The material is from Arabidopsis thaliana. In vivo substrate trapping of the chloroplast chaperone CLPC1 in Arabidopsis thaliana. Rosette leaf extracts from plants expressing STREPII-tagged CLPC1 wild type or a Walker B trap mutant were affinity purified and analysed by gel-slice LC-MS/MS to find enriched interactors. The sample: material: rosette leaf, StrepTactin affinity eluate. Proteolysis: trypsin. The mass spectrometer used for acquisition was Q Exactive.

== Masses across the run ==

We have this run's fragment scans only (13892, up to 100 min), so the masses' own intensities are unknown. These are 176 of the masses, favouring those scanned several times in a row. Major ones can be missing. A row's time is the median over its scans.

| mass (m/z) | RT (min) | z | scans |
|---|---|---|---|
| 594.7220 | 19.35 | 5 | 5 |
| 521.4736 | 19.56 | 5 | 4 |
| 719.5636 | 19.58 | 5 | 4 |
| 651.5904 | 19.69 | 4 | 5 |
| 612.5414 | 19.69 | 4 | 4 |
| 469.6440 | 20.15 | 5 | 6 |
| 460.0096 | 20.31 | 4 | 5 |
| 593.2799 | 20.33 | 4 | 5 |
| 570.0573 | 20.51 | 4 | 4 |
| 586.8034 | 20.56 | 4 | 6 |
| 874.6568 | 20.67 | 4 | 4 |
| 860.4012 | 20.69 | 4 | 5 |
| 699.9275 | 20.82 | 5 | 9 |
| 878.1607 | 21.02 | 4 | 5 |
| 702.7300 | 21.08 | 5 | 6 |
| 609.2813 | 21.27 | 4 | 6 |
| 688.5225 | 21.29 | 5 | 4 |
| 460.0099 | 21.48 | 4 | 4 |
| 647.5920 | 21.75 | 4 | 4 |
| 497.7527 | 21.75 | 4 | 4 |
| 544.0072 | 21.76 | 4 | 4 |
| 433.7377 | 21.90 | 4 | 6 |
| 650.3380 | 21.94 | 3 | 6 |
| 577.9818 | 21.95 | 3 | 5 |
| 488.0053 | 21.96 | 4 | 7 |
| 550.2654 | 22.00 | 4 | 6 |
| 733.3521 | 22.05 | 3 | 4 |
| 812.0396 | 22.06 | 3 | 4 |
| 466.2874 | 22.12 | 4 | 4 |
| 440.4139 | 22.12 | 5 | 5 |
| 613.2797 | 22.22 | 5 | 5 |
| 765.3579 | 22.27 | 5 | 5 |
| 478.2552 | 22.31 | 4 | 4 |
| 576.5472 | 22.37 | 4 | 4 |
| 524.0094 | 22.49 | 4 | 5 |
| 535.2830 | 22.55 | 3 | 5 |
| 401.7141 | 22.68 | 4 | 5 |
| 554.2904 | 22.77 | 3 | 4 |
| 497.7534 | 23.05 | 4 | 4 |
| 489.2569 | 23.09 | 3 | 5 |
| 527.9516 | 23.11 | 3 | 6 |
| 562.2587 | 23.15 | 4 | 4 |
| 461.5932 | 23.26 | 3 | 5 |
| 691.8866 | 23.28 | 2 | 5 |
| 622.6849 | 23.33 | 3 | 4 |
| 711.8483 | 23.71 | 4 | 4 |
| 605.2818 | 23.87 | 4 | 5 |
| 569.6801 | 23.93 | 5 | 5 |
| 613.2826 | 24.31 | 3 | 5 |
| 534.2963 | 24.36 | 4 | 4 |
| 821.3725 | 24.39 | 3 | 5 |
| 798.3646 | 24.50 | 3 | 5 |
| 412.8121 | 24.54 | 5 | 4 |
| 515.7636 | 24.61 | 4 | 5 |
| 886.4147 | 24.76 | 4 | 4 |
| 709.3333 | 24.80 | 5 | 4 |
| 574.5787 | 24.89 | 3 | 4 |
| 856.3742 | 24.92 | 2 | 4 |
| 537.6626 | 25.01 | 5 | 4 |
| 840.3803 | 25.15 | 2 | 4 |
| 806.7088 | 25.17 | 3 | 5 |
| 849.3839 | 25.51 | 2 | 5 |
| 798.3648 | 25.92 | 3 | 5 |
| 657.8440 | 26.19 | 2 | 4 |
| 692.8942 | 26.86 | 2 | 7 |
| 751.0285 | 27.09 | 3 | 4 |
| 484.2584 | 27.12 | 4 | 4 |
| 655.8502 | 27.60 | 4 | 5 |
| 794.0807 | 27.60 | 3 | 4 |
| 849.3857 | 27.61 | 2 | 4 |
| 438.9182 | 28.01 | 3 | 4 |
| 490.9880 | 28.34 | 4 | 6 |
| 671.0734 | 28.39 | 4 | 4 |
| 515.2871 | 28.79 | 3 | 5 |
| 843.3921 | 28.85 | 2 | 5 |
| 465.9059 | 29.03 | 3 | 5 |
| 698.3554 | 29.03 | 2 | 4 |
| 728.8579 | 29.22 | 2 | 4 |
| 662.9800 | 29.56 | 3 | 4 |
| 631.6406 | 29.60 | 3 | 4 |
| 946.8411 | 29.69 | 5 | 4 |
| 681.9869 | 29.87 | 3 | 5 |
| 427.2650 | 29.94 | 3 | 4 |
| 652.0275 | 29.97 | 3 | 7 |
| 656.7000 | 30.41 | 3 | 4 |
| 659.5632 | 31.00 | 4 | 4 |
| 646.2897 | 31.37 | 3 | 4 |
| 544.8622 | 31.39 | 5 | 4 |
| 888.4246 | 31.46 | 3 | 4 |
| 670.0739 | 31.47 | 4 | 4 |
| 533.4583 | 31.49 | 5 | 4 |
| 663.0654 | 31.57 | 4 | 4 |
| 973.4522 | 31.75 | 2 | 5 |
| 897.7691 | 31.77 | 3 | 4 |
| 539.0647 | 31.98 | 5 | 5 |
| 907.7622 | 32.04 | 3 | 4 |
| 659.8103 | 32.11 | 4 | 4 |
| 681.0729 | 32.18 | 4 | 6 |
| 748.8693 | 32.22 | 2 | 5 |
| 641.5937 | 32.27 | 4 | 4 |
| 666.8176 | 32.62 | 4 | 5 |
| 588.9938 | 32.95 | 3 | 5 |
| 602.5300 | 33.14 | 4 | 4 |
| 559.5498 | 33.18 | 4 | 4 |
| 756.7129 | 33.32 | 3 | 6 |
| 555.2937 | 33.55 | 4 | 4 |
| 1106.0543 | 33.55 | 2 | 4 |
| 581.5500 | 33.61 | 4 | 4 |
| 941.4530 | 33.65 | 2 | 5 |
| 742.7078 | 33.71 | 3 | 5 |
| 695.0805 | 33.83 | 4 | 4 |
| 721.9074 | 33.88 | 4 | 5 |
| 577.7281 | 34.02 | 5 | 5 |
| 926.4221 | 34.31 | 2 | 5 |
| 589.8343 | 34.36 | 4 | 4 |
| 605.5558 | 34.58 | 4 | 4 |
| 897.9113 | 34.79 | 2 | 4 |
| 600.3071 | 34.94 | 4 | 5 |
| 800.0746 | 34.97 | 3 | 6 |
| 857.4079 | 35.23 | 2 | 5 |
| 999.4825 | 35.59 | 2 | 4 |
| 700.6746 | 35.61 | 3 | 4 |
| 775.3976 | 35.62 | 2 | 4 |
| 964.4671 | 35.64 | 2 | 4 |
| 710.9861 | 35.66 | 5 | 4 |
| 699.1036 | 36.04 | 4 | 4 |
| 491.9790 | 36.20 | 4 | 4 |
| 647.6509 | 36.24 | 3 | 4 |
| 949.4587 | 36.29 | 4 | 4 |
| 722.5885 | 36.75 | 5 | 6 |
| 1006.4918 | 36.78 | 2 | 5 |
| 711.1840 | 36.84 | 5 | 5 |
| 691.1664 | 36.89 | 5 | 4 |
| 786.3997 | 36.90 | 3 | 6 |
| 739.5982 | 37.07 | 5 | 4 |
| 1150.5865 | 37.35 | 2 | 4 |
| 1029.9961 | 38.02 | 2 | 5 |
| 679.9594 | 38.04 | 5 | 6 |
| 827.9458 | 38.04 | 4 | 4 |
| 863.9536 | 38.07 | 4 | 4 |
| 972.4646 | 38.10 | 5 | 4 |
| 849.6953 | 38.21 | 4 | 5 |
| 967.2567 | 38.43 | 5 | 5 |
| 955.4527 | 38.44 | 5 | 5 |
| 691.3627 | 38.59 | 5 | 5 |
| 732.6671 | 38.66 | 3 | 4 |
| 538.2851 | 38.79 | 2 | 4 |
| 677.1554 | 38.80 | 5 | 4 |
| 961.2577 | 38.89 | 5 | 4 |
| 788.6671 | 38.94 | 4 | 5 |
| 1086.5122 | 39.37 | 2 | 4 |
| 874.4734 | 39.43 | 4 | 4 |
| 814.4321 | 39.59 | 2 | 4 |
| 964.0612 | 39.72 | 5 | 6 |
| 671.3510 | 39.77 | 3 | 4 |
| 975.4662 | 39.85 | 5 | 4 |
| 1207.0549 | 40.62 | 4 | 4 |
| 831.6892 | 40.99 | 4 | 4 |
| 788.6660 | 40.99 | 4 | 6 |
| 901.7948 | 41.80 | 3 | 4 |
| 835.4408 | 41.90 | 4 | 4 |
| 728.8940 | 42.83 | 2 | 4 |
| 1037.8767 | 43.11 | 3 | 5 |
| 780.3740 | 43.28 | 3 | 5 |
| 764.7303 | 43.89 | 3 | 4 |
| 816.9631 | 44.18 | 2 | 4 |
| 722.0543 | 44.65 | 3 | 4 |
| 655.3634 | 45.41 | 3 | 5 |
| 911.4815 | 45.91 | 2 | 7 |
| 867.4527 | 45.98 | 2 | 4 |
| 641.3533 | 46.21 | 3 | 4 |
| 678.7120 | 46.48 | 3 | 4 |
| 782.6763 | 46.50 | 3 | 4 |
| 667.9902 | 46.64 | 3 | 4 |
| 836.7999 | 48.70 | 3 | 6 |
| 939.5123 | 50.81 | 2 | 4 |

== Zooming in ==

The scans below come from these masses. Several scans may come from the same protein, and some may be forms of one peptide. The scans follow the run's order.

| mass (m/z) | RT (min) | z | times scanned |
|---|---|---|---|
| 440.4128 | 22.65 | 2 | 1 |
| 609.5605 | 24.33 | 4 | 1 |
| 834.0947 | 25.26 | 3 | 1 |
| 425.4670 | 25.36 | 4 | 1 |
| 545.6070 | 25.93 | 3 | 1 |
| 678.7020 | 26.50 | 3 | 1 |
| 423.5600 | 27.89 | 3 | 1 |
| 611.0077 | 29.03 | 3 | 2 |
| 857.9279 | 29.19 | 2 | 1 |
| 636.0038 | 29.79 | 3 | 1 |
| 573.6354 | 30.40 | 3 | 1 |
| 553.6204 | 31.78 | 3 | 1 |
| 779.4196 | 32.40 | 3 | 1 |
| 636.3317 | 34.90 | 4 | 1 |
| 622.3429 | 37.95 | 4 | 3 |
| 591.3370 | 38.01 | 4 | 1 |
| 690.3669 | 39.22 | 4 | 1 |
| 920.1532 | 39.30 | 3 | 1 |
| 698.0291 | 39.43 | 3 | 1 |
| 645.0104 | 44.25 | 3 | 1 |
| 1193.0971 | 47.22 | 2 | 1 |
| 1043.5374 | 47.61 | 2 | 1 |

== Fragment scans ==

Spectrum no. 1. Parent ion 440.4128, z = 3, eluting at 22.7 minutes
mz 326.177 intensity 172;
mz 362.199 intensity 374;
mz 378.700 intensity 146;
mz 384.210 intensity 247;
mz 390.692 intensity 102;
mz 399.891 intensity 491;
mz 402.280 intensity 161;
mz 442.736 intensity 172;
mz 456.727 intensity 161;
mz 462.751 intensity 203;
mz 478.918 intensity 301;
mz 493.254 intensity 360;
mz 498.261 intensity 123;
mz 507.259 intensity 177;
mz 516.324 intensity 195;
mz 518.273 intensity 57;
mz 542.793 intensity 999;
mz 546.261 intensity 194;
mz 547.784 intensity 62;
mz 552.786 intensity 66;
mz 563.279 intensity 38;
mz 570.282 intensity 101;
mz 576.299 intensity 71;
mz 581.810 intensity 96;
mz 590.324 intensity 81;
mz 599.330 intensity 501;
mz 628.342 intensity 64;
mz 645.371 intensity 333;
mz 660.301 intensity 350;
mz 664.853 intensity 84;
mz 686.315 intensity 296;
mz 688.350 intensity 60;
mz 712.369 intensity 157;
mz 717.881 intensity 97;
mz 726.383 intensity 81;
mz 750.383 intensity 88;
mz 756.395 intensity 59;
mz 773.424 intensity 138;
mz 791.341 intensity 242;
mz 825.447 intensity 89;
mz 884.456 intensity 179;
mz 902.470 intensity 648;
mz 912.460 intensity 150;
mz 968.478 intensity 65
Sequence: no peptide assigned

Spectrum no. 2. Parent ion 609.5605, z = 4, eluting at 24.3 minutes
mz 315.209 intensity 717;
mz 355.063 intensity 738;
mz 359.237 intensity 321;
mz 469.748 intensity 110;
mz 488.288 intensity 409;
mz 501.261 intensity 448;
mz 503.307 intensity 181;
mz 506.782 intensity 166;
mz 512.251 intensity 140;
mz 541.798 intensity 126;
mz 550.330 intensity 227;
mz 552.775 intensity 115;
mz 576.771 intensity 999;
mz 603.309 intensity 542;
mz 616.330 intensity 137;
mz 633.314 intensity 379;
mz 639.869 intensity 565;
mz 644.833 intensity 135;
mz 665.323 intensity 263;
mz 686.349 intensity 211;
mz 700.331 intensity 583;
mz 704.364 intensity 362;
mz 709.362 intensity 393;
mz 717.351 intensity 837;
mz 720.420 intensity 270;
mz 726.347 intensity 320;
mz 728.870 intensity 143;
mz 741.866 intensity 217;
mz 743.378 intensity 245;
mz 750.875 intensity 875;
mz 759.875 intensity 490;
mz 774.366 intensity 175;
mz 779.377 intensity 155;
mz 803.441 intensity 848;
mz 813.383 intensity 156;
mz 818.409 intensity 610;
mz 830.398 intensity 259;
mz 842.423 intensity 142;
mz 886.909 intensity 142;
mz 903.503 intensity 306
Sequence: VHTVLISTQH(cam)DETVTNDEIAR
Chance of being right: 35%
Runners-up: VHTVLISTQHD(cam)ETVTNDEIAR - 20%; VHTVLISTQHDE(cam)TVTNDEIAR - 15%; anything else - 30%
The doubt is over which residue is modified.
Fragment annotation, assuming the first:
mz 315.209 intensity 717 "?";
mz 355.063 intensity 738 "?";
mz 359.237 intensity 321 "y3+";
mz 469.748 intensity 110 "?";
mz 488.288 intensity 409 "y4+";
mz 501.261 intensity 448 "?";
mz 503.307 intensity 181 "?";
mz 506.782 intensity 166 "?";
mz 512.251 intensity 140 "?";
mz 541.798 intensity 126 "?";
mz 550.330 intensity 227 "b5+";
mz 552.775 intensity 115 "?";
mz 576.771 intensity 999 "?";
mz 603.309 intensity 542 "y5+";
mz 616.330 intensity 137 "?";
mz 633.314 intensity 379 "?";
mz 639.869 intensity 565 "?";
mz 644.833 intensity 135 "b11++";
mz 665.323 intensity 263 "?";
mz 686.349 intensity 211 "?";
mz 700.331 intensity 583 "y6-NH3+";
mz 704.364 intensity 362 "?";
mz 709.362 intensity 393 "b12++";
mz 717.351 intensity 837 "y6+";
mz 720.420 intensity 270 "?";
mz 726.347 intensity 320 "?";
mz 728.870 intensity 143 "?";
mz 741.866 intensity 217 "?";
mz 743.378 intensity 245 "?";
mz 750.875 intensity 875 "b13-H2O++";
mz 759.875 intensity 490 "b13++";
mz 774.366 intensity 175 "?";
mz 779.377 intensity 155 "y20+++";
mz 803.441 intensity 848 "?";
mz 813.383 intensity 156 "?";
mz 818.409 intensity 610 "y7+";
mz 830.398 intensity 259 "?";
mz 842.423 intensity 142 "?";
mz 886.909 intensity 142 "y15++";
mz 903.503 intensity 306 "?"

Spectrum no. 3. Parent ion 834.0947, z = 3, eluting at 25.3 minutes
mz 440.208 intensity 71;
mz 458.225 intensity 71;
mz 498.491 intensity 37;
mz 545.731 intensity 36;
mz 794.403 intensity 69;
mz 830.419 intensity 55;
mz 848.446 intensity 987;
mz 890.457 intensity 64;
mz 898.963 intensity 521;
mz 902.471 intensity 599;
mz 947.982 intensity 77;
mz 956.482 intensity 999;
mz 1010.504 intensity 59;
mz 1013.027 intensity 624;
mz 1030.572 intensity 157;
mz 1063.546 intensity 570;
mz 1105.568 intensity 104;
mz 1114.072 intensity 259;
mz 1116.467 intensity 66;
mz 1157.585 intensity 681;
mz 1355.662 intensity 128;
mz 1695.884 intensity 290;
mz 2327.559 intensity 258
Sequence: SVSTTLDTPATASTHKPFPAEVSR
Chance of being right: 90%
Fragment annotation:
mz 440.208 intensity 71 "?";
mz 458.225 intensity 71 "b5-H2O+";
mz 498.491 intensity 37 "?";
mz 545.731 intensity 36 "?";
mz 794.403 intensity 69 "?";
mz 830.419 intensity 55 "?";
mz 848.446 intensity 987 "b17++";
mz 890.457 intensity 64 "y17-NH3++";
mz 898.963 intensity 521 "y17++";
mz 902.471 intensity 599 "y8+";
mz 947.982 intensity 77 "y18-NH3++";
mz 956.482 intensity 999 "y18++";
mz 1010.504 intensity 59 "?";
mz 1013.027 intensity 624 "y19++";
mz 1030.572 intensity 157 "y9+";
mz 1063.546 intensity 570 "y20++";
mz 1105.568 intensity 104 "y21-NH3++";
mz 1114.072 intensity 259 "y21++";
mz 1116.467 intensity 66 "?";
mz 1157.585 intensity 681 "y22++";
mz 1355.662 intensity 128 "?";
mz 1695.884 intensity 290 "b17+";
mz 2327.559 intensity 258 "?"

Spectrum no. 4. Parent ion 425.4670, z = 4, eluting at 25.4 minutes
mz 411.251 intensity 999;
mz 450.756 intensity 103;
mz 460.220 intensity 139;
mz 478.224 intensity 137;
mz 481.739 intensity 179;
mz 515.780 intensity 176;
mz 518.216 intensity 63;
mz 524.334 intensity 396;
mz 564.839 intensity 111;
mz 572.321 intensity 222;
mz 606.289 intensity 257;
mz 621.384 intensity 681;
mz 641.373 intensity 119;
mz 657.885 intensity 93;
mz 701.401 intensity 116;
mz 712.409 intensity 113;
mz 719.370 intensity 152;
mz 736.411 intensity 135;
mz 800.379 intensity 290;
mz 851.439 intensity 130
Sequence: DYKAQLEDDPIVHR
Chance of being right: 99%
Fragment annotation:
mz 411.251 intensity 999 "y3+";
mz 450.756 intensity 103 "?";
mz 460.220 intensity 139 "b4-H2O+";
mz 478.224 intensity 137 "b4+";
mz 481.739 intensity 179 "y8-H2O++";
mz 515.780 intensity 176 "?";
mz 518.216 intensity 63 "?";
mz 524.334 intensity 396 "y4+";
mz 564.839 intensity 111 "?";
mz 572.321 intensity 222 "?";
mz 606.289 intensity 257 "b5+";
mz 621.384 intensity 681 "y5+";
mz 641.373 intensity 119 "?";
mz 657.885 intensity 93 "?";
mz 701.401 intensity 116 "?";
mz 712.409 intensity 113 "?";
mz 719.370 intensity 152 "b6+";
mz 736.411 intensity 135 "y6+";
mz 800.379 intensity 290 "?";
mz 851.439 intensity 130 "y7+"

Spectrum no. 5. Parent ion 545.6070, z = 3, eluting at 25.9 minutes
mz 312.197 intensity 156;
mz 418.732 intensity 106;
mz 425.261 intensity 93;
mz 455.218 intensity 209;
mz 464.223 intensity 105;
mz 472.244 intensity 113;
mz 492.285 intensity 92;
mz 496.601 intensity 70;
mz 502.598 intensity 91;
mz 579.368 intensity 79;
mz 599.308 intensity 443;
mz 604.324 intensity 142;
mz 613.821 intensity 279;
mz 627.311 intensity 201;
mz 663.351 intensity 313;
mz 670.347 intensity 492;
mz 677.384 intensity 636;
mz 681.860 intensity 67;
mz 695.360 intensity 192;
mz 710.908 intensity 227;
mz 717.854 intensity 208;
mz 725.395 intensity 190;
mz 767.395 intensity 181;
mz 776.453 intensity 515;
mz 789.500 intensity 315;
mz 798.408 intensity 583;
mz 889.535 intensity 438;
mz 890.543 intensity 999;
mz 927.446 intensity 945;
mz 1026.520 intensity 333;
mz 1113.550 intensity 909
Sequence: SSAYLSVEQAC(pam)IHR
Chance of being right: 90%
Fragment annotation:
mz 312.197 intensity 156 "?";
mz 418.732 intensity 106 "?";
mz 425.261 intensity 93 "y3+";
mz 455.218 intensity 209 "y7-H2O++";
mz 464.223 intensity 105 "y7++";
mz 472.244 intensity 113 "?";
mz 492.285 intensity 92 "?";
mz 496.601 intensity 70 "?";
mz 502.598 intensity 91 "?";
mz 579.368 intensity 79 "?";
mz 599.308 intensity 443 "y4+";
mz 604.324 intensity 142 "?";
mz 613.821 intensity 279 "y10++";
mz 627.311 intensity 201 "?";
mz 663.351 intensity 313 "?";
mz 670.347 intensity 492 "y5+";
mz 677.384 intensity 636 "?";
mz 681.860 intensity 67 "?";
mz 695.360 intensity 192 "y11++";
mz 710.908 intensity 227 "?";
mz 717.854 intensity 208 "?";
mz 725.395 intensity 190 "?";
mz 767.395 intensity 181 "?";
mz 776.453 intensity 515 "?";
mz 789.500 intensity 315 "?";
mz 798.408 intensity 583 "y6+";
mz 889.535 intensity 438 "?";
mz 890.543 intensity 999 "?";
mz 927.446 intensity 945 "y7+";
mz 1026.520 intensity 333 "y8+";
mz 1113.550 intensity 909 "y9+"

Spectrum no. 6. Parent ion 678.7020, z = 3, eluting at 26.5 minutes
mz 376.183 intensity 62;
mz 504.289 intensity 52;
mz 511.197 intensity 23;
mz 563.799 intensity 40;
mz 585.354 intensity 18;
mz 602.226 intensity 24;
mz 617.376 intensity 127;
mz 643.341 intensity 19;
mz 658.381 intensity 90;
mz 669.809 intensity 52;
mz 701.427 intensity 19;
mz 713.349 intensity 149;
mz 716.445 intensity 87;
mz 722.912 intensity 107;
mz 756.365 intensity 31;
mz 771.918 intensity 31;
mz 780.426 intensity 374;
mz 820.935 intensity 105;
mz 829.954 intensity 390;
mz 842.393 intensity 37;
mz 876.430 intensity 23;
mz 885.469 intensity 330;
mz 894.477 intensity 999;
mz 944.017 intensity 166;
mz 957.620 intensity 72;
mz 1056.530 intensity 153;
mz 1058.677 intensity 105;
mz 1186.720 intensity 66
Sequence: FVEVDEEQTKLVLSNRK
Chance of being right: 99%
Fragment annotation:
mz 376.183 intensity 62 "b3+";
mz 504.289 intensity 52 "y4+";
mz 511.197 intensity 23 "?";
mz 563.799 intensity 40 "?";
mz 585.354 intensity 18 "y10-NH3++";
mz 602.226 intensity 24 "?";
mz 617.376 intensity 127 "y5+";
mz 643.341 intensity 19 "?";
mz 658.381 intensity 90 "y11++";
mz 669.809 intensity 52 "?";
mz 701.427 intensity 19 "?";
mz 713.349 intensity 149 "?";
mz 716.445 intensity 87 "y6+";
mz 722.912 intensity 107 "y12++";
mz 756.365 intensity 31 "?";
mz 771.918 intensity 31 "y13-NH3++";
mz 780.426 intensity 374 "y13++";
mz 820.935 intensity 105 "?";
mz 829.954 intensity 390 "y14++";
mz 842.393 intensity 37 "?";
mz 876.430 intensity 23 "?";
mz 885.469 intensity 330 "y15-H2O++";
mz 894.477 intensity 999 "y15++";
mz 944.017 intensity 166 "y16++";
mz 957.620 intensity 72 "y8+";
mz 1056.530 intensity 153 "?";
mz 1058.677 intensity 105 "y9+";
mz 1186.720 intensity 66 "y10+"

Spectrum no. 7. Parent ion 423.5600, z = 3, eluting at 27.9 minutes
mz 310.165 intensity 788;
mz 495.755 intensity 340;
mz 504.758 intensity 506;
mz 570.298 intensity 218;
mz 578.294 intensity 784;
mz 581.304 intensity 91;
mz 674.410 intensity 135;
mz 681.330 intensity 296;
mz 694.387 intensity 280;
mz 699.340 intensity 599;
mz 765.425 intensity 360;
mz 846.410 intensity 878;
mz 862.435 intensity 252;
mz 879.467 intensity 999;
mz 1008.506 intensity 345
Sequence: LFENALRDYK
Chance of being right: 99%
Fragment annotation:
mz 310.165 intensity 788 "?";
mz 495.755 intensity 340 "y8-H2O++";
mz 504.758 intensity 506 "y8++";
mz 570.298 intensity 218 "?";
mz 578.294 intensity 784 "y9++";
mz 581.304 intensity 91 "y4+";
mz 674.410 intensity 135 "?";
mz 681.330 intensity 296 "?";
mz 694.387 intensity 280 "y5+";
mz 699.340 intensity 599 "?";
mz 765.425 intensity 360 "y6+";
mz 846.410 intensity 878 "?";
mz 862.435 intensity 252 "y7-NH3+";
mz 879.467 intensity 999 "y7+";
mz 1008.506 intensity 345 "y8+"

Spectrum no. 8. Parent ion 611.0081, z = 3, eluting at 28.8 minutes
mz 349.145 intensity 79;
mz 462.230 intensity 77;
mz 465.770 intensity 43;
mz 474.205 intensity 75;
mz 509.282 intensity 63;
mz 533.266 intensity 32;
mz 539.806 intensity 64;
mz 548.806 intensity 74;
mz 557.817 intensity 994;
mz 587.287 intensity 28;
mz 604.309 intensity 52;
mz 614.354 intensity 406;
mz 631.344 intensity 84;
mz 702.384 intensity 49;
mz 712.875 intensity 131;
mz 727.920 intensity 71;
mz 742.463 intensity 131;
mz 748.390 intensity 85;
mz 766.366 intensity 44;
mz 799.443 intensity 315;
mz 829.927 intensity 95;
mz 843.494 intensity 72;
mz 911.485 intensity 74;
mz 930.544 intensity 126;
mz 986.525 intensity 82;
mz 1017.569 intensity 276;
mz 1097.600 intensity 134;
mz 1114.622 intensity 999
Sequence: FGQSQILRSPIEIQSK
Chance of being right: 35%
Runners-up: anything else - 65%
Fragment annotation:
mz 349.145 intensity 79 "?";
mz 462.230 intensity 77 "?";
mz 465.770 intensity 43 "b8++";
mz 474.205 intensity 75 "?";
mz 509.282 intensity 63 "b9++";
mz 533.266 intensity 32 "?";
mz 539.806 intensity 64 "?";
mz 548.806 intensity 74 "b10-H2O++";
mz 557.817 intensity 994 "b10++";
mz 587.287 intensity 28 "?";
mz 604.309 intensity 52 "?";
mz 614.354 intensity 406 "b11++";
mz 631.344 intensity 84 "?";
mz 702.384 intensity 49 "?";
mz 712.875 intensity 131 "?";
mz 727.920 intensity 71 "?";
mz 742.463 intensity 131 "?";
mz 748.390 intensity 85 "?";
mz 766.366 intensity 44 "?";
mz 799.443 intensity 315 "b14++";
mz 829.927 intensity 95 "?";
mz 843.494 intensity 72 "?";
mz 911.485 intensity 74 "?";
mz 930.544 intensity 126 "b8+";
mz 986.525 intensity 82 "?";
mz 1017.569 intensity 276 "b9+";
mz 1097.600 intensity 134 "b10-NH3+";
mz 1114.622 intensity 999 "b10+"

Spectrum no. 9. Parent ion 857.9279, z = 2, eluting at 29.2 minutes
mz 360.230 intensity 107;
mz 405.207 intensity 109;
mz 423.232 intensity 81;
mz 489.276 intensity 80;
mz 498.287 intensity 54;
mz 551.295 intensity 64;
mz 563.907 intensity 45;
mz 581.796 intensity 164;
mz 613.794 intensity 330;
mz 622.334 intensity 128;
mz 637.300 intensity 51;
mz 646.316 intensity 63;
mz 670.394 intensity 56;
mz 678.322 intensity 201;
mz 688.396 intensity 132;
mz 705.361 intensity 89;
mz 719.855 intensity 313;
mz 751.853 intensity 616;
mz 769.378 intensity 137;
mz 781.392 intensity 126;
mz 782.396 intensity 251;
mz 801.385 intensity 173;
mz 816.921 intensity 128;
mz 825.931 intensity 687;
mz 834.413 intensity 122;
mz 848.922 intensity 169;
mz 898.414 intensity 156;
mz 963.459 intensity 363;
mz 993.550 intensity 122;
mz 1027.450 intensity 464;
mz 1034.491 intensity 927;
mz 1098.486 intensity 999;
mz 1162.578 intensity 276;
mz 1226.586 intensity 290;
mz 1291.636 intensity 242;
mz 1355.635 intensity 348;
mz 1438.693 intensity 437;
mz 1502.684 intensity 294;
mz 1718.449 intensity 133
Sequence: LVFEKAEEM(ox)AQTFR
Chance of being right: 99%
Fragment annotation:
mz 360.230 intensity 107 "b3+";
mz 405.207 intensity 109 "?";
mz 423.232 intensity 81 "y3+";
mz 489.276 intensity 80 "b4+";
mz 498.287 intensity 54 "?";
mz 551.295 intensity 64 "y4+";
mz 563.907 intensity 45 "?";
mz 581.796 intensity 164 "y10-CH4SO++";
mz 613.794 intensity 330 "y10++";
mz 622.334 intensity 128 "y5+";
mz 637.300 intensity 51 "?";
mz 646.316 intensity 63 "y11-CH4SO++";
mz 670.394 intensity 56 "b6-H2O+";
mz 678.322 intensity 201 "y11++";
mz 688.396 intensity 132 "b6+";
mz 705.361 intensity 89 "?";
mz 719.855 intensity 313 "y12-CH4SO++";
mz 751.853 intensity 616 "y12++";
mz 769.378 intensity 137 "y6+";
mz 781.392 intensity 126 "?";
mz 782.396 intensity 251 "?";
mz 801.385 intensity 173 "y13++";
mz 816.921 intensity 128 "?";
mz 825.931 intensity 687 "parent-CH4SO++";
mz 834.413 intensity 122 "y7-CH4SO+";
mz 848.922 intensity 169 "parent-H2O++";
mz 898.414 intensity 156 "y7+";
mz 963.459 intensity 363 "y8-CH4SO+";
mz 993.550 intensity 122 "?";
mz 1027.450 intensity 464 "y8+";
mz 1034.491 intensity 927 "y9-CH4SO+";
mz 1098.486 intensity 999 "y9+";
mz 1162.578 intensity 276 "?";
mz 1226.586 intensity 290 "y10+";
mz 1291.636 intensity 242 "y11-CH4SO+";
mz 1355.635 intensity 348 "y11+";
mz 1438.693 intensity 437 "y12-CH4SO+";
mz 1502.684 intensity 294 "y12+";
mz 1718.449 intensity 133 "?"

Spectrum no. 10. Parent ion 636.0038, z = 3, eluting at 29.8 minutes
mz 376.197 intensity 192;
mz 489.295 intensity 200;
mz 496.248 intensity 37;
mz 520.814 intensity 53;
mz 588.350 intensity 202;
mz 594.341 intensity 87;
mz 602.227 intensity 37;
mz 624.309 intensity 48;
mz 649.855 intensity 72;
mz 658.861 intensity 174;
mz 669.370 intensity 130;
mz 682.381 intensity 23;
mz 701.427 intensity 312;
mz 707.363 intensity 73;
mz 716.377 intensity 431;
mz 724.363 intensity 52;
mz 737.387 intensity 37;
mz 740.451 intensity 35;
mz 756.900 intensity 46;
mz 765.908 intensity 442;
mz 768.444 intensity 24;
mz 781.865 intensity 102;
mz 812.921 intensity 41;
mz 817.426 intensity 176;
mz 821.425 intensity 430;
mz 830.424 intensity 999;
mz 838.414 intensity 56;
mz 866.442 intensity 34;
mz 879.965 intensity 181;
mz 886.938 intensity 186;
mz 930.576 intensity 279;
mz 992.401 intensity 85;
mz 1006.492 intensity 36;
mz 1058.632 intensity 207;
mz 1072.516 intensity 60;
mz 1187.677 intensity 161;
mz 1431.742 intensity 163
Relative to scan 6, the neutral mass is about 128.09 Da lighter. Moved by the same mass, divided by the ion's charge: that scan's y4+ to 376.197 (y3+ here), y6+ to 588.350 (y5+ here), y9+ to 930.576 (y8+ here), y10+ to 1058.632 (y9+ here), y11++ to 594.341 (y10++ here).
Sequence: FVEVDEEQTKLVLSNR
Chance of being right: 99%
Fragment annotation:
mz 376.197 intensity 192 "y3+";
mz 489.295 intensity 200 "?";
mz 496.248 intensity 37 "?";
mz 520.814 intensity 53 "y9-H2O++";
mz 588.350 intensity 202 "y5+";
mz 594.341 intensity 87 "y10++";
mz 602.227 intensity 37 "?";
mz 624.309 intensity 48 "?";
mz 649.855 intensity 72 "y11-H2O++";
mz 658.861 intensity 174 "y11++";
mz 669.370 intensity 130 "?";
mz 682.381 intensity 23 "?";
mz 701.427 intensity 312 "y6+";
mz 707.363 intensity 73 "y12-H2O++";
mz 716.377 intensity 431 "y12++";
mz 724.363 intensity 52 "?";
mz 737.387 intensity 37 "?";
mz 740.451 intensity 35 "?";
mz 756.900 intensity 46 "b13-H2O++";
mz 765.908 intensity 442 "b13++";
mz 768.444 intensity 24 "?";
mz 781.865 intensity 102 "?";
mz 812.921 intensity 41 "?";
mz 817.426 intensity 176 "?";
mz 821.425 intensity 430 "y14-H2O++";
mz 830.424 intensity 999 "y14++";
mz 838.414 intensity 56 "?";
mz 866.442 intensity 34 "b15++";
mz 879.965 intensity 181 "y15++";
mz 886.938 intensity 186 "?";
mz 930.576 intensity 279 "y8+";
mz 992.401 intensity 85 "?";
mz 1006.492 intensity 36 "?";
mz 1058.632 intensity 207 "y9+";
mz 1072.516 intensity 60 "?";
mz 1187.677 intensity 161 "y10+";
mz 1431.742 intensity 163 "y12+"

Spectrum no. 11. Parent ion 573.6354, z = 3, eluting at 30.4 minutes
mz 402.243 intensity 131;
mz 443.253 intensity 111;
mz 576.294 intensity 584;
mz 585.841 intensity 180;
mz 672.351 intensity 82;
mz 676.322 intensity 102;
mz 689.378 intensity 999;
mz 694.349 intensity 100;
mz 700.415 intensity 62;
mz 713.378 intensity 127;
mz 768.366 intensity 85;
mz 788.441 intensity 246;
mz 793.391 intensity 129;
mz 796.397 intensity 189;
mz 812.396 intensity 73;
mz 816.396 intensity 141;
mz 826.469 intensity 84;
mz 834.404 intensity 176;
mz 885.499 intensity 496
Sequence: FAVDKDGTPVLC(pam)LNR
Chance of being right: 40%
Runners-up: anything else - 60%
Fragment annotation:
mz 402.243 intensity 131 "y3+";
mz 443.253 intensity 111 "y7++";
mz 576.294 intensity 584 "y4+";
mz 585.841 intensity 180 "?";
mz 672.351 intensity 82 "y5-NH3+";
mz 676.322 intensity 102 "b6+";
mz 689.378 intensity 999 "y5+";
mz 694.349 intensity 100 "?";
mz 700.415 intensity 62 "?";
mz 713.378 intensity 127 "?";
mz 768.366 intensity 85 "?";
mz 788.441 intensity 246 "y6+";
mz 793.391 intensity 129 "?";
mz 796.397 intensity 189 "?";
mz 812.396 intensity 73 "?";
mz 816.396 intensity 141 "b8-H2O+";
mz 826.469 intensity 84 "?";
mz 834.404 intensity 176 "b8+";
mz 885.499 intensity 496 "y7+"

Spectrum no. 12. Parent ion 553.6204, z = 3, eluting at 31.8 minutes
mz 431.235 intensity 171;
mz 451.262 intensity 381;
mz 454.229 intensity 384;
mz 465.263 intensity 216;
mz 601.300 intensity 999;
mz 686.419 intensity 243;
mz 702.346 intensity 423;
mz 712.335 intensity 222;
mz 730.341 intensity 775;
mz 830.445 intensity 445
Sequence: (pyro)-QSFLKDKVEFGYSK
Chance of being right: 90%
Fragment annotation:
mz 431.235 intensity 171 "?";
mz 451.262 intensity 381 "?";
mz 454.229 intensity 384 "y4+";
mz 465.263 intensity 216 "b8++";
mz 601.300 intensity 999 "y5+";
mz 686.419 intensity 243 "?";
mz 702.346 intensity 423 "b6+";
mz 712.335 intensity 222 "y6-H2O+";
mz 730.341 intensity 775 "y6+";
mz 830.445 intensity 445 "b7+"

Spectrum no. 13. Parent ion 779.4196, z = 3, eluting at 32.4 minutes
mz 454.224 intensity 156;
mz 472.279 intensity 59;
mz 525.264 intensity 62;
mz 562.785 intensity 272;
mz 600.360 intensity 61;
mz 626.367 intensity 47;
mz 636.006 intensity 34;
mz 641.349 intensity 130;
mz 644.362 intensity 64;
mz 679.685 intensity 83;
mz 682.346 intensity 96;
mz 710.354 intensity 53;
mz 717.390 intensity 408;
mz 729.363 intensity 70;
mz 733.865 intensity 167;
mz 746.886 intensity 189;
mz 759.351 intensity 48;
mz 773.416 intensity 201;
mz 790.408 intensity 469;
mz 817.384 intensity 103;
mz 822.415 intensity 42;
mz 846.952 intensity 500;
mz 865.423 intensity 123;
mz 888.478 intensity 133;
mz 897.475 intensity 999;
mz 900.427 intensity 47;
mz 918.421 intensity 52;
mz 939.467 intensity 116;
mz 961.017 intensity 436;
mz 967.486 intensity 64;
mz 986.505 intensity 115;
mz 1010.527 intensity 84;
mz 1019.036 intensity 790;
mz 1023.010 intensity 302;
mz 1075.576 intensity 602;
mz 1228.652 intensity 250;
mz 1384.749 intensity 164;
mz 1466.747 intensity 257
Sequence: SVLDKTIINLDDRTQVAYGSK
Chance of being right: 90%
Fragment annotation:
mz 454.224 intensity 156 "y4+";
mz 472.279 intensity 59 "?";
mz 525.264 intensity 62 "y5+";
mz 562.785 intensity 272 "y10++";
mz 600.360 intensity 61 "?";
mz 626.367 intensity 47 "?";
mz 636.006 intensity 34 "?";
mz 641.349 intensity 130 "?";
mz 644.362 intensity 64 "b6+";
mz 679.685 intensity 83 "?";
mz 682.346 intensity 96 "?";
mz 710.354 intensity 53 "?";
mz 717.390 intensity 408 "y19+++";
mz 729.363 intensity 70 "?";
mz 733.865 intensity 167 "y13++";
mz 746.886 intensity 189 "?";
mz 759.351 intensity 48 "?";
mz 773.416 intensity 201 "parent-H2O+++";
mz 790.408 intensity 469 "y14++";
mz 817.384 intensity 103 "?";
mz 822.415 intensity 42 "?";
mz 846.952 intensity 500 "y15++";
mz 865.423 intensity 123 "?";
mz 888.478 intensity 133 "y16-H2O++";
mz 897.475 intensity 999 "y16++";
mz 900.427 intensity 47 "?";
mz 918.421 intensity 52 "?";
mz 939.467 intensity 116 "?";
mz 961.017 intensity 436 "?";
mz 967.486 intensity 64 "?";
mz 986.505 intensity 115 "?";
mz 1010.527 intensity 84 "y18-NH3++";
mz 1019.036 intensity 790 "y18++";
mz 1023.010 intensity 302 "?";
mz 1075.576 intensity 602 "y19++";
mz 1228.652 intensity 250 "?";
mz 1384.749 intensity 164 "?";
mz 1466.747 intensity 257 "?"

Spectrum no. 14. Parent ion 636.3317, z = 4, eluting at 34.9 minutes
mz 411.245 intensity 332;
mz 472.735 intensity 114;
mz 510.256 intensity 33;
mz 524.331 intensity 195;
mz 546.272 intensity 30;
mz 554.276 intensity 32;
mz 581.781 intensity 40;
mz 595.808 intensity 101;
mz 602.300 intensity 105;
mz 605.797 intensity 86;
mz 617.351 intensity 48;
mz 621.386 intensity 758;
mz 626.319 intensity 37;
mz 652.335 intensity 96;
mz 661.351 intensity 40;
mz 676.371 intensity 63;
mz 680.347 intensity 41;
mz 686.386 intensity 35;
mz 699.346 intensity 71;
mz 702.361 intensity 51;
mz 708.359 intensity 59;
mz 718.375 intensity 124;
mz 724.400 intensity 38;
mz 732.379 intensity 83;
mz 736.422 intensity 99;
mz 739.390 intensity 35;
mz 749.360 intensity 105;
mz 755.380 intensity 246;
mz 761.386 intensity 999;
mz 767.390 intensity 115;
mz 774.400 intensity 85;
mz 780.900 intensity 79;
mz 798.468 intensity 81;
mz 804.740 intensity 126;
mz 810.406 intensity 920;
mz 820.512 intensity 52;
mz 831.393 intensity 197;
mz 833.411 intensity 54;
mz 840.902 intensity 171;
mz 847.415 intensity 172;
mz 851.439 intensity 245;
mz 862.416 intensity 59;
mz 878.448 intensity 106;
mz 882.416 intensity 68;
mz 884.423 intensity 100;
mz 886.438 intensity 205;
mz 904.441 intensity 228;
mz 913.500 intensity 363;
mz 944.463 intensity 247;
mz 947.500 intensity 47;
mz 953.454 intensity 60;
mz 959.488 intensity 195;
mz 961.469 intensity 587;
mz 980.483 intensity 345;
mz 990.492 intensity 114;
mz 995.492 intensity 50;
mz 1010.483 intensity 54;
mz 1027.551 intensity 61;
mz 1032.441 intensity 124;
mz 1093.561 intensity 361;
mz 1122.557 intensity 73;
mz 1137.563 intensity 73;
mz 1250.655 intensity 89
Against scan 4, this peptide measures about 843.46 Da heavier. The peaks in common include that scan's y3+, y4+, y5+, y6+ and y7+.
Sequence: LFENALRDYKAQLEDDPIVHR
Chance of being right: 99%
Fragment annotation:
mz 411.245 intensity 332 "y3+";
mz 472.735 intensity 114 "?";
mz 510.256 intensity 33 "?";
mz 524.331 intensity 195 "y4+";
mz 546.272 intensity 30 "?";
mz 554.276 intensity 32 "?";
mz 581.781 intensity 40 "?";
mz 595.808 intensity 101 "?";
mz 602.300 intensity 105 "y10-H2O++";
mz 605.797 intensity 86 "?";
mz 617.351 intensity 48 "?";
mz 621.386 intensity 758 "y5+";
mz 626.319 intensity 37 "?";
mz 652.335 intensity 96 "b11-H2O++";
mz 661.351 intensity 40 "b11++";
mz 676.371 intensity 63 "?";
mz 680.347 intensity 41 "?";
mz 686.386 intensity 35 "?";
mz 699.346 intensity 71 "?";
mz 702.361 intensity 51 "y12-NH3++";
mz 708.359 intensity 59 "?";
mz 718.375 intensity 124 "y18+++";
mz 724.400 intensity 38 "?";
mz 732.379 intensity 83 "?";
mz 736.422 intensity 99 "y6+";
mz 739.390 intensity 35 "?";
mz 749.360 intensity 105 "?";
mz 755.380 intensity 246 "?";
mz 761.386 intensity 999 "y19+++";
mz 767.390 intensity 115 "?";
mz 774.400 intensity 85 "?";
mz 780.900 intensity 79 "?";
mz 798.468 intensity 81 "?";
mz 804.740 intensity 126 "?";
mz 810.406 intensity 920 "y20+++";
mz 820.512 intensity 52 "?";
mz 831.393 intensity 197 "?";
mz 833.411 intensity 54 "?";
mz 840.902 intensity 171 "?";
mz 847.415 intensity 172 "?";
mz 851.439 intensity 245 "y7+";
mz 862.416 intensity 59 "?";
mz 878.448 intensity 106 "?";
mz 882.416 intensity 68 "?";
mz 884.423 intensity 100 "?";
mz 886.438 intensity 205 "?";
mz 904.441 intensity 228 "?";
mz 913.500 intensity 363 "?";
mz 944.463 intensity 247 "?";
mz 947.500 intensity 47 "?";
mz 953.454 intensity 60 "?";
mz 959.488 intensity 195 "b8+";
mz 961.469 intensity 587 "b16++";
mz 980.483 intensity 345 "y8+";
mz 990.492 intensity 114 "?";
mz 995.492 intensity 50 "?";
mz 1010.483 intensity 54 "?";
mz 1027.551 intensity 61 "?";
mz 1032.441 intensity 124 "?";
mz 1093.561 intensity 361 "y9+";
mz 1122.557 intensity 73 "b9+";
mz 1137.563 intensity 73 "?";
mz 1250.655 intensity 89 "b10+"

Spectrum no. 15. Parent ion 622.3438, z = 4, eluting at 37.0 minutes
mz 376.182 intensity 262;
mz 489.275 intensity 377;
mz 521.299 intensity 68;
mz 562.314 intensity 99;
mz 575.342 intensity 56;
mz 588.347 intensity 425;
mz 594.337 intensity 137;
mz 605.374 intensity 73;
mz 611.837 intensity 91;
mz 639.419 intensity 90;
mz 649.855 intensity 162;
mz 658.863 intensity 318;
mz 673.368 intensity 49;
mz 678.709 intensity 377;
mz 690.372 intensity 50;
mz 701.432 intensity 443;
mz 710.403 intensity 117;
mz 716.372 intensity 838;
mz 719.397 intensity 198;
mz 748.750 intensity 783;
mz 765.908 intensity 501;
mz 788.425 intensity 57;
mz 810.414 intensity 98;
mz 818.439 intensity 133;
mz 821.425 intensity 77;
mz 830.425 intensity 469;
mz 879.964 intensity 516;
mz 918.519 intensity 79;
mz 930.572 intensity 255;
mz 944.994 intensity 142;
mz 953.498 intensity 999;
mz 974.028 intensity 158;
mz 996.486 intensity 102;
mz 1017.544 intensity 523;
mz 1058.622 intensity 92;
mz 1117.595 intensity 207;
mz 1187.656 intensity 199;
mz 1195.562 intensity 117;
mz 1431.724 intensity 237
Compared with scan 10, this peptide measures about 580.36 Da heavier. Recurring here: scan 10's y9+, y10+, y10++, y11++, y12+, y12++, y14++ and y15++.
Sequence: EIPLKFVEVDEEQTKLVLSNR
Chance of being right: 99%
Fragment annotation:
mz 376.182 intensity 262 "?";
mz 489.275 intensity 377 "y4+";
mz 521.299 intensity 68 "y9-NH3++";
mz 562.314 intensity 99 "?";
mz 575.342 intensity 56 "?";
mz 588.347 intensity 425 "y5+";
mz 594.337 intensity 137 "y10++";
mz 605.374 intensity 73 "?";
mz 611.837 intensity 91 "?";
mz 639.419 intensity 90 "?";
mz 649.855 intensity 162 "y11-H2O++";
mz 658.863 intensity 318 "y11++";
mz 673.368 intensity 49 "?";
mz 678.709 intensity 377 "y17+++";
mz 690.372 intensity 50 "?";
mz 701.432 intensity 443 "y6+";
mz 710.403 intensity 117 "?";
mz 716.372 intensity 838 "y12++";
mz 719.397 intensity 198 "?";
mz 748.750 intensity 783 "y19+++";
mz 765.908 intensity 501 "y13++";
mz 788.425 intensity 57 "?";
mz 810.414 intensity 98 "?";
mz 818.439 intensity 133 "?";
mz 821.425 intensity 77 "y14-H2O++";
mz 830.425 intensity 469 "y14++";
mz 879.964 intensity 516 "y15++";
mz 918.519 intensity 79 "?";
mz 930.572 intensity 255 "y8+";
mz 944.994 intensity 142 "y16-NH3++";
mz 953.498 intensity 999 "y16++";
mz 974.028 intensity 158 "?";
mz 996.486 intensity 102 "?";
mz 1017.544 intensity 523 "y17++";
mz 1058.622 intensity 92 "y9+";
mz 1117.595 intensity 207 "?";
mz 1187.656 intensity 199 "y10+";
mz 1195.562 intensity 117 "?";
mz 1431.724 intensity 237 "y12+"

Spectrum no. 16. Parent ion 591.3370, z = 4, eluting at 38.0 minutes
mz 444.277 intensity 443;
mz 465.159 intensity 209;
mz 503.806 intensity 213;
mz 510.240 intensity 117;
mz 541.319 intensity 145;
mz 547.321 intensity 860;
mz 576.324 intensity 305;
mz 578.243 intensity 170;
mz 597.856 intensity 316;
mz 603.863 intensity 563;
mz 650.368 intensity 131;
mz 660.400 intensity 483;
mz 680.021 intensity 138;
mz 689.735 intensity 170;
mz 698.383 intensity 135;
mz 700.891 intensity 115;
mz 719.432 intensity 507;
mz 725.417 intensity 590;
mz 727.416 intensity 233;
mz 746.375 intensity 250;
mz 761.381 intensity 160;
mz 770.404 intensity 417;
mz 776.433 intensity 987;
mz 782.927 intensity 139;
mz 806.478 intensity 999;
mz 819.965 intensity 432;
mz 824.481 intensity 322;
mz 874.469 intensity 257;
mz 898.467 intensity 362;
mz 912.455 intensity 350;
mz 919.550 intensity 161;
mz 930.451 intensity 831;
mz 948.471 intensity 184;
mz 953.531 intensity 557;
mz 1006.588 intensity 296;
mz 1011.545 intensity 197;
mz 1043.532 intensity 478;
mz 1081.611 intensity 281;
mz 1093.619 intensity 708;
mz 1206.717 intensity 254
Sequence: IGNKLSDDSLLLSSISFKPSLK
Chance of being right: 90%
Fragment annotation:
mz 444.277 intensity 443 "y4+";
mz 465.159 intensity 209 "?";
mz 503.806 intensity 213 "y9++";
mz 510.240 intensity 117 "?";
mz 541.319 intensity 145 "?";
mz 547.321 intensity 860 "y10++";
mz 576.324 intensity 305 "?";
mz 578.243 intensity 170 "?";
mz 597.856 intensity 316 "?";
mz 603.863 intensity 563 "y11++";
mz 650.368 intensity 131 "?";
mz 660.400 intensity 483 "y12++";
mz 680.021 intensity 138 "?";
mz 689.735 intensity 170 "?";
mz 698.383 intensity 135 "?";
mz 700.891 intensity 115 "?";
mz 719.432 intensity 507 "y6+";
mz 725.417 intensity 590 "?";
mz 727.416 intensity 233 "?";
mz 746.375 intensity 250 "?";
mz 761.381 intensity 160 "?";
mz 770.404 intensity 417 "b15-NH3++";
mz 776.433 intensity 987 "?";
mz 782.927 intensity 139 "?";
mz 806.478 intensity 999 "y7+";
mz 819.965 intensity 432 "?";
mz 824.481 intensity 322 "?";
mz 874.469 intensity 257 "?";
mz 898.467 intensity 362 "?";
mz 912.455 intensity 350 "b9-H2O+";
mz 919.550 intensity 161 "y8+";
mz 930.451 intensity 831 "b9+";
mz 948.471 intensity 184 "?";
mz 953.531 intensity 557 "?";
mz 1006.588 intensity 296 "y9+";
mz 1011.545 intensity 197 "?";
mz 1043.532 intensity 478 "b10+";
mz 1081.611 intensity 281 "?";
mz 1093.619 intensity 708 "y10+";
mz 1206.717 intensity 254 "y11+"

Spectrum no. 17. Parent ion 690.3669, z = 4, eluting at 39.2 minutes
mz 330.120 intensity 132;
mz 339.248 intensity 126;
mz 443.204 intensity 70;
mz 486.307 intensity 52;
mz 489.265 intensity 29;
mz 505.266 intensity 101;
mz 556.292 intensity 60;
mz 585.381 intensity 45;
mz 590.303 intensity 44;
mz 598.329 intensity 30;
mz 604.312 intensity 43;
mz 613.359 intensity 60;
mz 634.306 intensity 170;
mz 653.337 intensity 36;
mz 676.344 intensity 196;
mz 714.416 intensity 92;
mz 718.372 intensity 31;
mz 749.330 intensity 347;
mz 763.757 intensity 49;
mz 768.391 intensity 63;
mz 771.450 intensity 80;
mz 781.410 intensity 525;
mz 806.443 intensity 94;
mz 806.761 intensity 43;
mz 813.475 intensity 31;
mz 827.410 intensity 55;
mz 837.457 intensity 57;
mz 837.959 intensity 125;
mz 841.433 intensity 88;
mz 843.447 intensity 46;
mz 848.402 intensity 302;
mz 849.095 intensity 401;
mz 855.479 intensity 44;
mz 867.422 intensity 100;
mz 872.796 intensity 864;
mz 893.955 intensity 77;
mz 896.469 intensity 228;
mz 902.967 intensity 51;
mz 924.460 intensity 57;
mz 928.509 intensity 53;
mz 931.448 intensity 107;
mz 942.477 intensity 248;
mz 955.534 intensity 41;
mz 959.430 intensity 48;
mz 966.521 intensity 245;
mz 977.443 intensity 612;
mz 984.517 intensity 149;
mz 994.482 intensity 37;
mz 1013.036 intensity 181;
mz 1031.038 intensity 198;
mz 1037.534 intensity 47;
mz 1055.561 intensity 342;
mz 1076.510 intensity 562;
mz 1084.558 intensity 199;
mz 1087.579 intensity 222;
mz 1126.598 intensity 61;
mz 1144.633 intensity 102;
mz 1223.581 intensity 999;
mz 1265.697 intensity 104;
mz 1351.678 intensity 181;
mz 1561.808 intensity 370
Sequence: AAAEELLEKEIPLKFVEVDEEQTK
Chance of being right: 99%
Fragment annotation:
mz 330.120 intensity 132 "?";
mz 339.248 intensity 126 "?";
mz 443.204 intensity 70 "?";
mz 486.307 intensity 52 "internal PLKF";
mz 489.265 intensity 29 "?";
mz 505.266 intensity 101 "y4+";
mz 556.292 intensity 60 "?";
mz 585.381 intensity 45 "internal PLKFV";
mz 590.303 intensity 44 "?";
mz 598.329 intensity 30 "?";
mz 604.312 intensity 43 "?";
mz 613.359 intensity 60 "?";
mz 634.306 intensity 170 "y5+";
mz 653.337 intensity 36 "?";
mz 676.344 intensity 196 "y11++";
mz 714.416 intensity 92 "internal PLKFVE";
mz 718.372 intensity 31 "?";
mz 749.330 intensity 347 "y6+";
mz 763.757 intensity 49 "?";
mz 768.391 intensity 63 "?";
mz 771.450 intensity 80 "?";
mz 781.410 intensity 525 "y13++";
mz 806.443 intensity 94 "?";
mz 806.761 intensity 43 "?";
mz 813.475 intensity 31 "?";
mz 827.410 intensity 55 "b8+";
mz 837.457 intensity 57 "?";
mz 837.959 intensity 125 "y14++";
mz 841.433 intensity 88 "?";
mz 843.447 intensity 46 "?";
mz 848.402 intensity 302 "y7+";
mz 849.095 intensity 401 "?";
mz 855.479 intensity 44 "?";
mz 867.422 intensity 100 "?";
mz 872.796 intensity 864 "y22+++";
mz 893.955 intensity 77 "y15-NH3++";
mz 896.469 intensity 228 "y23+++";
mz 902.967 intensity 51 "?";
mz 924.460 intensity 57 "?";
mz 928.509 intensity 53 "?";
mz 931.448 intensity 107 "?";
mz 942.477 intensity 248 "?";
mz 955.534 intensity 41 "?";
mz 959.430 intensity 48 "y8-H2O+";
mz 966.521 intensity 245 "y16++";
mz 977.443 intensity 612 "y8+";
mz 984.517 intensity 149 "?";
mz 994.482 intensity 37 "?";
mz 1013.036 intensity 181 "?";
mz 1031.038 intensity 198 "y17++";
mz 1037.534 intensity 47 "?";
mz 1055.561 intensity 342 "?";
mz 1076.510 intensity 562 "y9+";
mz 1084.558 intensity 199 "b10+";
mz 1087.579 intensity 222 "y18++";
mz 1126.598 intensity 61 "?";
mz 1144.633 intensity 102 "?";
mz 1223.581 intensity 999 "y10+";
mz 1265.697 intensity 104 "?";
mz 1351.678 intensity 181 "y11+";
mz 1561.808 intensity 370 "y13+"
Likely also present: KIDTFYYVGLSGFSVGGEK [z=3] - y5+ 489.265, b6+ 768.391, y9+ 867.422, y11+ 1037.534

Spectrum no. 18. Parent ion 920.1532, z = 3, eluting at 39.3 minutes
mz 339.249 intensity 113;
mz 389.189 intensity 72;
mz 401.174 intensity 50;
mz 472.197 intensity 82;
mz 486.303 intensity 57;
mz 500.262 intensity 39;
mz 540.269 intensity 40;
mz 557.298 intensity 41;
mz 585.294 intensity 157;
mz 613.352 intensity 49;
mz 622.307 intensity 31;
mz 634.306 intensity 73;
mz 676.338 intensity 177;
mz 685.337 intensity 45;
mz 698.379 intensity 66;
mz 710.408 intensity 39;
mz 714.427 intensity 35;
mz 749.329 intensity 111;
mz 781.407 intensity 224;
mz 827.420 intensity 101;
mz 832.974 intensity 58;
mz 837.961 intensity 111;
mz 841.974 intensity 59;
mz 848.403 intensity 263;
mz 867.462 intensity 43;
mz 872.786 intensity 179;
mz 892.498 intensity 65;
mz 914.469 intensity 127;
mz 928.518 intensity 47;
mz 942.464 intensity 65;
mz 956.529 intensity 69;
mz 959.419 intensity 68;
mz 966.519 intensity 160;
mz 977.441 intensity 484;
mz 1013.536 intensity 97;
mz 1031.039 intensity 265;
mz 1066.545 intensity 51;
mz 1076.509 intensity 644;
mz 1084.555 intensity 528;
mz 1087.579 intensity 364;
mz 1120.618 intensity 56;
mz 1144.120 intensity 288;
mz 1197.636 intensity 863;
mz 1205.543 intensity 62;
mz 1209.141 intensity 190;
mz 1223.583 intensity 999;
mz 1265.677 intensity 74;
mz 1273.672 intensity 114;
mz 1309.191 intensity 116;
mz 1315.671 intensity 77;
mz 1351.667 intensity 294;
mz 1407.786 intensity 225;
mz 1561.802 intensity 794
The same neutral mass as scan 17, in a different charge state and at about the same time. Recurring here: scan 17's y11+, y11++, y13+, y13++, y14++, y16++, y17++ and y18++.
Sequence: AAAEELLEKEIPLKFVEVDEEQTK
Chance of being right: 99%
Fragment annotation:
mz 339.249 intensity 113 "?";
mz 389.189 intensity 72 "?";
mz 401.174 intensity 50 "?";
mz 472.197 intensity 82 "b5+";
mz 486.303 intensity 57 "?";
mz 500.262 intensity 39 "?";
mz 540.269 intensity 40 "?";
mz 557.298 intensity 41 "?";
mz 585.294 intensity 157 "b6+";
mz 613.352 intensity 49 "?";
mz 622.307 intensity 31 "?";
mz 634.306 intensity 73 "y5+";
mz 676.338 intensity 177 "y11++";
mz 685.337 intensity 45 "?";
mz 698.379 intensity 66 "b7+";
mz 710.408 intensity 39 "?";
mz 714.427 intensity 35 "?";
mz 749.329 intensity 111 "y6+";
mz 781.407 intensity 224 "y13++";
mz 827.420 intensity 101 "b8+";
mz 832.974 intensity 58 "b15-H2O++";
mz 837.961 intensity 111 "y14++";
mz 841.974 intensity 59 "b15++";
mz 848.403 intensity 263 "y7+";
mz 867.462 intensity 43 "?";
mz 872.786 intensity 179 "?";
mz 892.498 intensity 65 "?";
mz 914.469 intensity 127 "parent-NH3+++";
mz 928.518 intensity 47 "?";
mz 942.464 intensity 65 "?";
mz 956.529 intensity 69 "?";
mz 959.419 intensity 68 "y8-H2O+";
mz 966.519 intensity 160 "y16++";
mz 977.441 intensity 484 "y8+";
mz 1013.536 intensity 97 "?";
mz 1031.039 intensity 265 "y17++";
mz 1066.545 intensity 51 "b10-H2O+";
mz 1076.509 intensity 644 "y9+";
mz 1084.555 intensity 528 "b10+";
mz 1087.579 intensity 364 "y18++";
mz 1120.618 intensity 56 "?";
mz 1144.120 intensity 288 "y19++";
mz 1197.636 intensity 863 "b11+";
mz 1205.543 intensity 62 "?";
mz 1209.141 intensity 190 "?";
mz 1223.583 intensity 999 "y10+";
mz 1265.677 intensity 74 "?";
mz 1273.672 intensity 114 "?";
mz 1309.191 intensity 116 "?";
mz 1315.671 intensity 77 "?";
mz 1351.667 intensity 294 "y11+";
mz 1407.786 intensity 225 "b13+";
mz 1561.802 intensity 794 "y13+"

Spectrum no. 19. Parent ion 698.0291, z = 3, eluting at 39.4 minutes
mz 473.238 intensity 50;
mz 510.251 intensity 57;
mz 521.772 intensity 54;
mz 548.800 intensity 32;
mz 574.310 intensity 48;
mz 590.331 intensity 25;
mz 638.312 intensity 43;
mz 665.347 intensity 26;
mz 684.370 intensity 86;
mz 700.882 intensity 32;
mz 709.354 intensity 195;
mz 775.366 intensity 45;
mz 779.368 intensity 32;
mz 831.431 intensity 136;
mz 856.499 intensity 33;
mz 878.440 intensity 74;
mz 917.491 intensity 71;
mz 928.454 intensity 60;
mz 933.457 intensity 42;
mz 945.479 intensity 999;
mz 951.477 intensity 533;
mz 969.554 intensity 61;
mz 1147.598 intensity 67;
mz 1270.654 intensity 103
Sequence: GILREDFNPVEIAQAYEK
Chance of being right: 99%
Fragment annotation:
mz 473.238 intensity 50 "b8++";
mz 510.251 intensity 57 "y4+";
mz 521.772 intensity 54 "b9++";
mz 548.800 intensity 32 "?";
mz 574.310 intensity 48 "y10++";
mz 590.331 intensity 25 "?";
mz 638.312 intensity 43 "y5+";
mz 665.347 intensity 26 "?";
mz 684.370 intensity 86 "b6+";
mz 700.882 intensity 32 "?";
mz 709.354 intensity 195 "y6+";
mz 775.366 intensity 45 "?";
mz 779.368 intensity 32 "?";
mz 831.431 intensity 136 "b7+";
mz 856.499 intensity 33 "?";
mz 878.440 intensity 74 "?";
mz 917.491 intensity 71 "?";
mz 928.454 intensity 60 "b8-NH3+";
mz 933.457 intensity 42 "y8-H2O+";
mz 945.479 intensity 999 "b8+";
mz 951.477 intensity 533 "y8+";
mz 969.554 intensity 61 "?";
mz 1147.598 intensity 67 "y10+";
mz 1270.654 intensity 103 "b11+"

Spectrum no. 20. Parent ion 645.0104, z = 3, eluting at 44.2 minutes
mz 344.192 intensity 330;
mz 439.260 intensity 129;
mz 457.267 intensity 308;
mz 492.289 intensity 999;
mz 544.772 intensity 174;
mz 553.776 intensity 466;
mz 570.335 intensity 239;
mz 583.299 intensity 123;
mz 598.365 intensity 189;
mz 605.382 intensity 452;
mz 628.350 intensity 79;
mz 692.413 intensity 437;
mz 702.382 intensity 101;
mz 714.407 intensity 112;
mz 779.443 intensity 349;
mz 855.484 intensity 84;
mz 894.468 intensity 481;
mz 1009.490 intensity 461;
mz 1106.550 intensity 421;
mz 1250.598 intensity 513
Sequence: LITELIGSPDDSSLGFLR
Chance of being right: 90%
Fragment annotation:
mz 344.192 intensity 330 "?";
mz 439.260 intensity 129 "b4-H2O+";
mz 457.267 intensity 308 "b4+";
mz 492.289 intensity 999 "y4+";
mz 544.772 intensity 174 "y10-H2O++";
mz 553.776 intensity 466 "y10++";
mz 570.335 intensity 239 "?";
mz 583.299 intensity 123 "?";
mz 598.365 intensity 189 "?";
mz 605.382 intensity 452 "y5+";
mz 628.350 intensity 79 "?";
mz 692.413 intensity 437 "y6+";
mz 702.382 intensity 101 "?";
mz 714.407 intensity 112 "?";
mz 779.443 intensity 349 "y7+";
mz 855.484 intensity 84 "?";
mz 894.468 intensity 481 "y8+";
mz 1009.490 intensity 461 "y9+";
mz 1106.550 intensity 421 "y10+";
mz 1250.598 intensity 513 "y12+"

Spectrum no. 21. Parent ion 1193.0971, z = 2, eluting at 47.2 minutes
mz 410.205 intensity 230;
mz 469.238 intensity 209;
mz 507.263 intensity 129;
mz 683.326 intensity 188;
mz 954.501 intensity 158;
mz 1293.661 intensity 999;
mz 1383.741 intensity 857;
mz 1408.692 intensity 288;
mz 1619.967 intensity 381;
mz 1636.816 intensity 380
Sequence: (pyro)-QLNAPLEEVDPEIADIIEHEK
Chance of being right: 90%
Fragment annotation:
mz 410.205 intensity 230 "b4+";
mz 469.238 intensity 209 "?";
mz 507.263 intensity 129 "b5+";
mz 683.326 intensity 188 "internal PLEEVD";
mz 954.501 intensity 158 "y8+";
mz 1293.661 intensity 999 "y11+";
mz 1383.741 intensity 857 "?";
mz 1408.692 intensity 288 "y12+";
mz 1619.967 intensity 381 "?";
mz 1636.816 intensity 380 "y14+"

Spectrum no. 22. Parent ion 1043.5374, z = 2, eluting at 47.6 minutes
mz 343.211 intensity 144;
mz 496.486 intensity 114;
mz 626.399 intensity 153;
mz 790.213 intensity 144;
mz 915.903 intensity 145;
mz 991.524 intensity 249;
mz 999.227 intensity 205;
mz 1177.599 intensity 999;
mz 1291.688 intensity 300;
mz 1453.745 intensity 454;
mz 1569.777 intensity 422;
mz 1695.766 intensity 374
Sequence: FLGTVDYLWYSDGLLPAR
Chance of being right: 90%
Fragment annotation:
mz 343.211 intensity 144 "y3+";
mz 496.486 intensity 114 "?";
mz 626.399 intensity 153 "y6+";
mz 790.213 intensity 144 "?";
mz 915.903 intensity 145 "?";
mz 991.524 intensity 249 "y9+";
mz 999.227 intensity 205 "?";
mz 1177.599 intensity 999 "y10+";
mz 1291.688 intensity 300 "?";
mz 1453.745 intensity 454 "y12+";
mz 1569.777 intensity 422 "?";
mz 1695.766 intensity 374 "?"

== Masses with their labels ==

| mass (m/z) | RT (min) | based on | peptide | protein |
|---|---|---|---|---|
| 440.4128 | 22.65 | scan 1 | unknown | - |
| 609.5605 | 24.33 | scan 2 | VHTVLISTQH(cam)DETVTNDEIAR (only a guess) | SAM1 (or a close relative), if the peptide is right |
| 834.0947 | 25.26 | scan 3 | SVSTTLDTPATASTHKPFPAEVSR | GLUTRBP |
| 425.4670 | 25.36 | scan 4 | DYKAQLEDDPIVHR | RPN6 |
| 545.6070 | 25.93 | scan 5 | SSAYLSVEQAC(pam)IHR | RPS1 |
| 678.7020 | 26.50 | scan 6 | FVEVDEEQTKLVLSNRK | RPS1 |
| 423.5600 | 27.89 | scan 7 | LFENALRDYK | RPN6 |
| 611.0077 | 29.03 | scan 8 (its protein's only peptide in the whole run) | FGQSQILRSPIEIQSK (only a guess) | Auxin response factor (A0A178WK87), if the peptide is right (rests on one peptide) |
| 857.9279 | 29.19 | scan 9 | LVFEKAEEM(ox)AQTFR | RPS1 |
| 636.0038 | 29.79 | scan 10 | FVEVDEEQTKLVLSNR | RPS1 |
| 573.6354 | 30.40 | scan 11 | FAVDKDGTPVLC(pam)LNR (only a guess) | GLUTRBP, if the peptide is right |
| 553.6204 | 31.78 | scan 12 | (pyro)-QSFLKDKVEFGYSK | CORI3 |
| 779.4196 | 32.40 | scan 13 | SVLDKTIINLDDRTQVAYGSK | At3g55800 |
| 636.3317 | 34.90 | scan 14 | LFENALRDYKAQLEDDPIVHR | RPN6 |
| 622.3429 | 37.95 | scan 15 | EIPLKFVEVDEEQTKLVLSNR | RPS1 |
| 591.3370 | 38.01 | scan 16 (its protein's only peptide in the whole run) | IGNKLSDDSLLLSSISFKPSLK | At4g06599 (rests on one peptide) |
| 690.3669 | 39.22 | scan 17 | AAAEELLEKEIPLKFVEVDEEQTK | RPS1 |
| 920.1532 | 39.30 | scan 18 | AAAEELLEKEIPLKFVEVDEEQTK | RPS1 |
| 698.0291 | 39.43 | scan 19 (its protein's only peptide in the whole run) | GILREDFNPVEIAQAYEK | indole-3-glycerol-phosphate synthase (A0A7G2FGM4) (rests on one peptide) |
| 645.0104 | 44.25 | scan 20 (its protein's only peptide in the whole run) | LITELIGSPDDSSLGFLR | MPK4 (or a close relative) (rests on one peptide) |
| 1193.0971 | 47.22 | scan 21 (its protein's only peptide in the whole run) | (pyro)-QLNAPLEEVDPEIADIIEHEK | SHM1 (rests on one peptide) |
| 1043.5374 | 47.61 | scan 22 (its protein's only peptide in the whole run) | FLGTVDYLWYSDGLLPAR | CCR4-3 (rests on one peptide) |

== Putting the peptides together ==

- Scans 4, 7 and 14: 3 peptides of 26S proteasome non-ATPase regulatory subunit 11 homolog (RPN6, Q9LP45). These scans cover residues 297-317 of its 419 residues.
- Scans 5, 6, 9, 10, 15, 17 and 18: 6 peptides of Small ribosomal subunit protein bS1c (RPS1, Q93VC7). These scans cover residues 122-135, 222-252 and 347-360 of its 416 residues.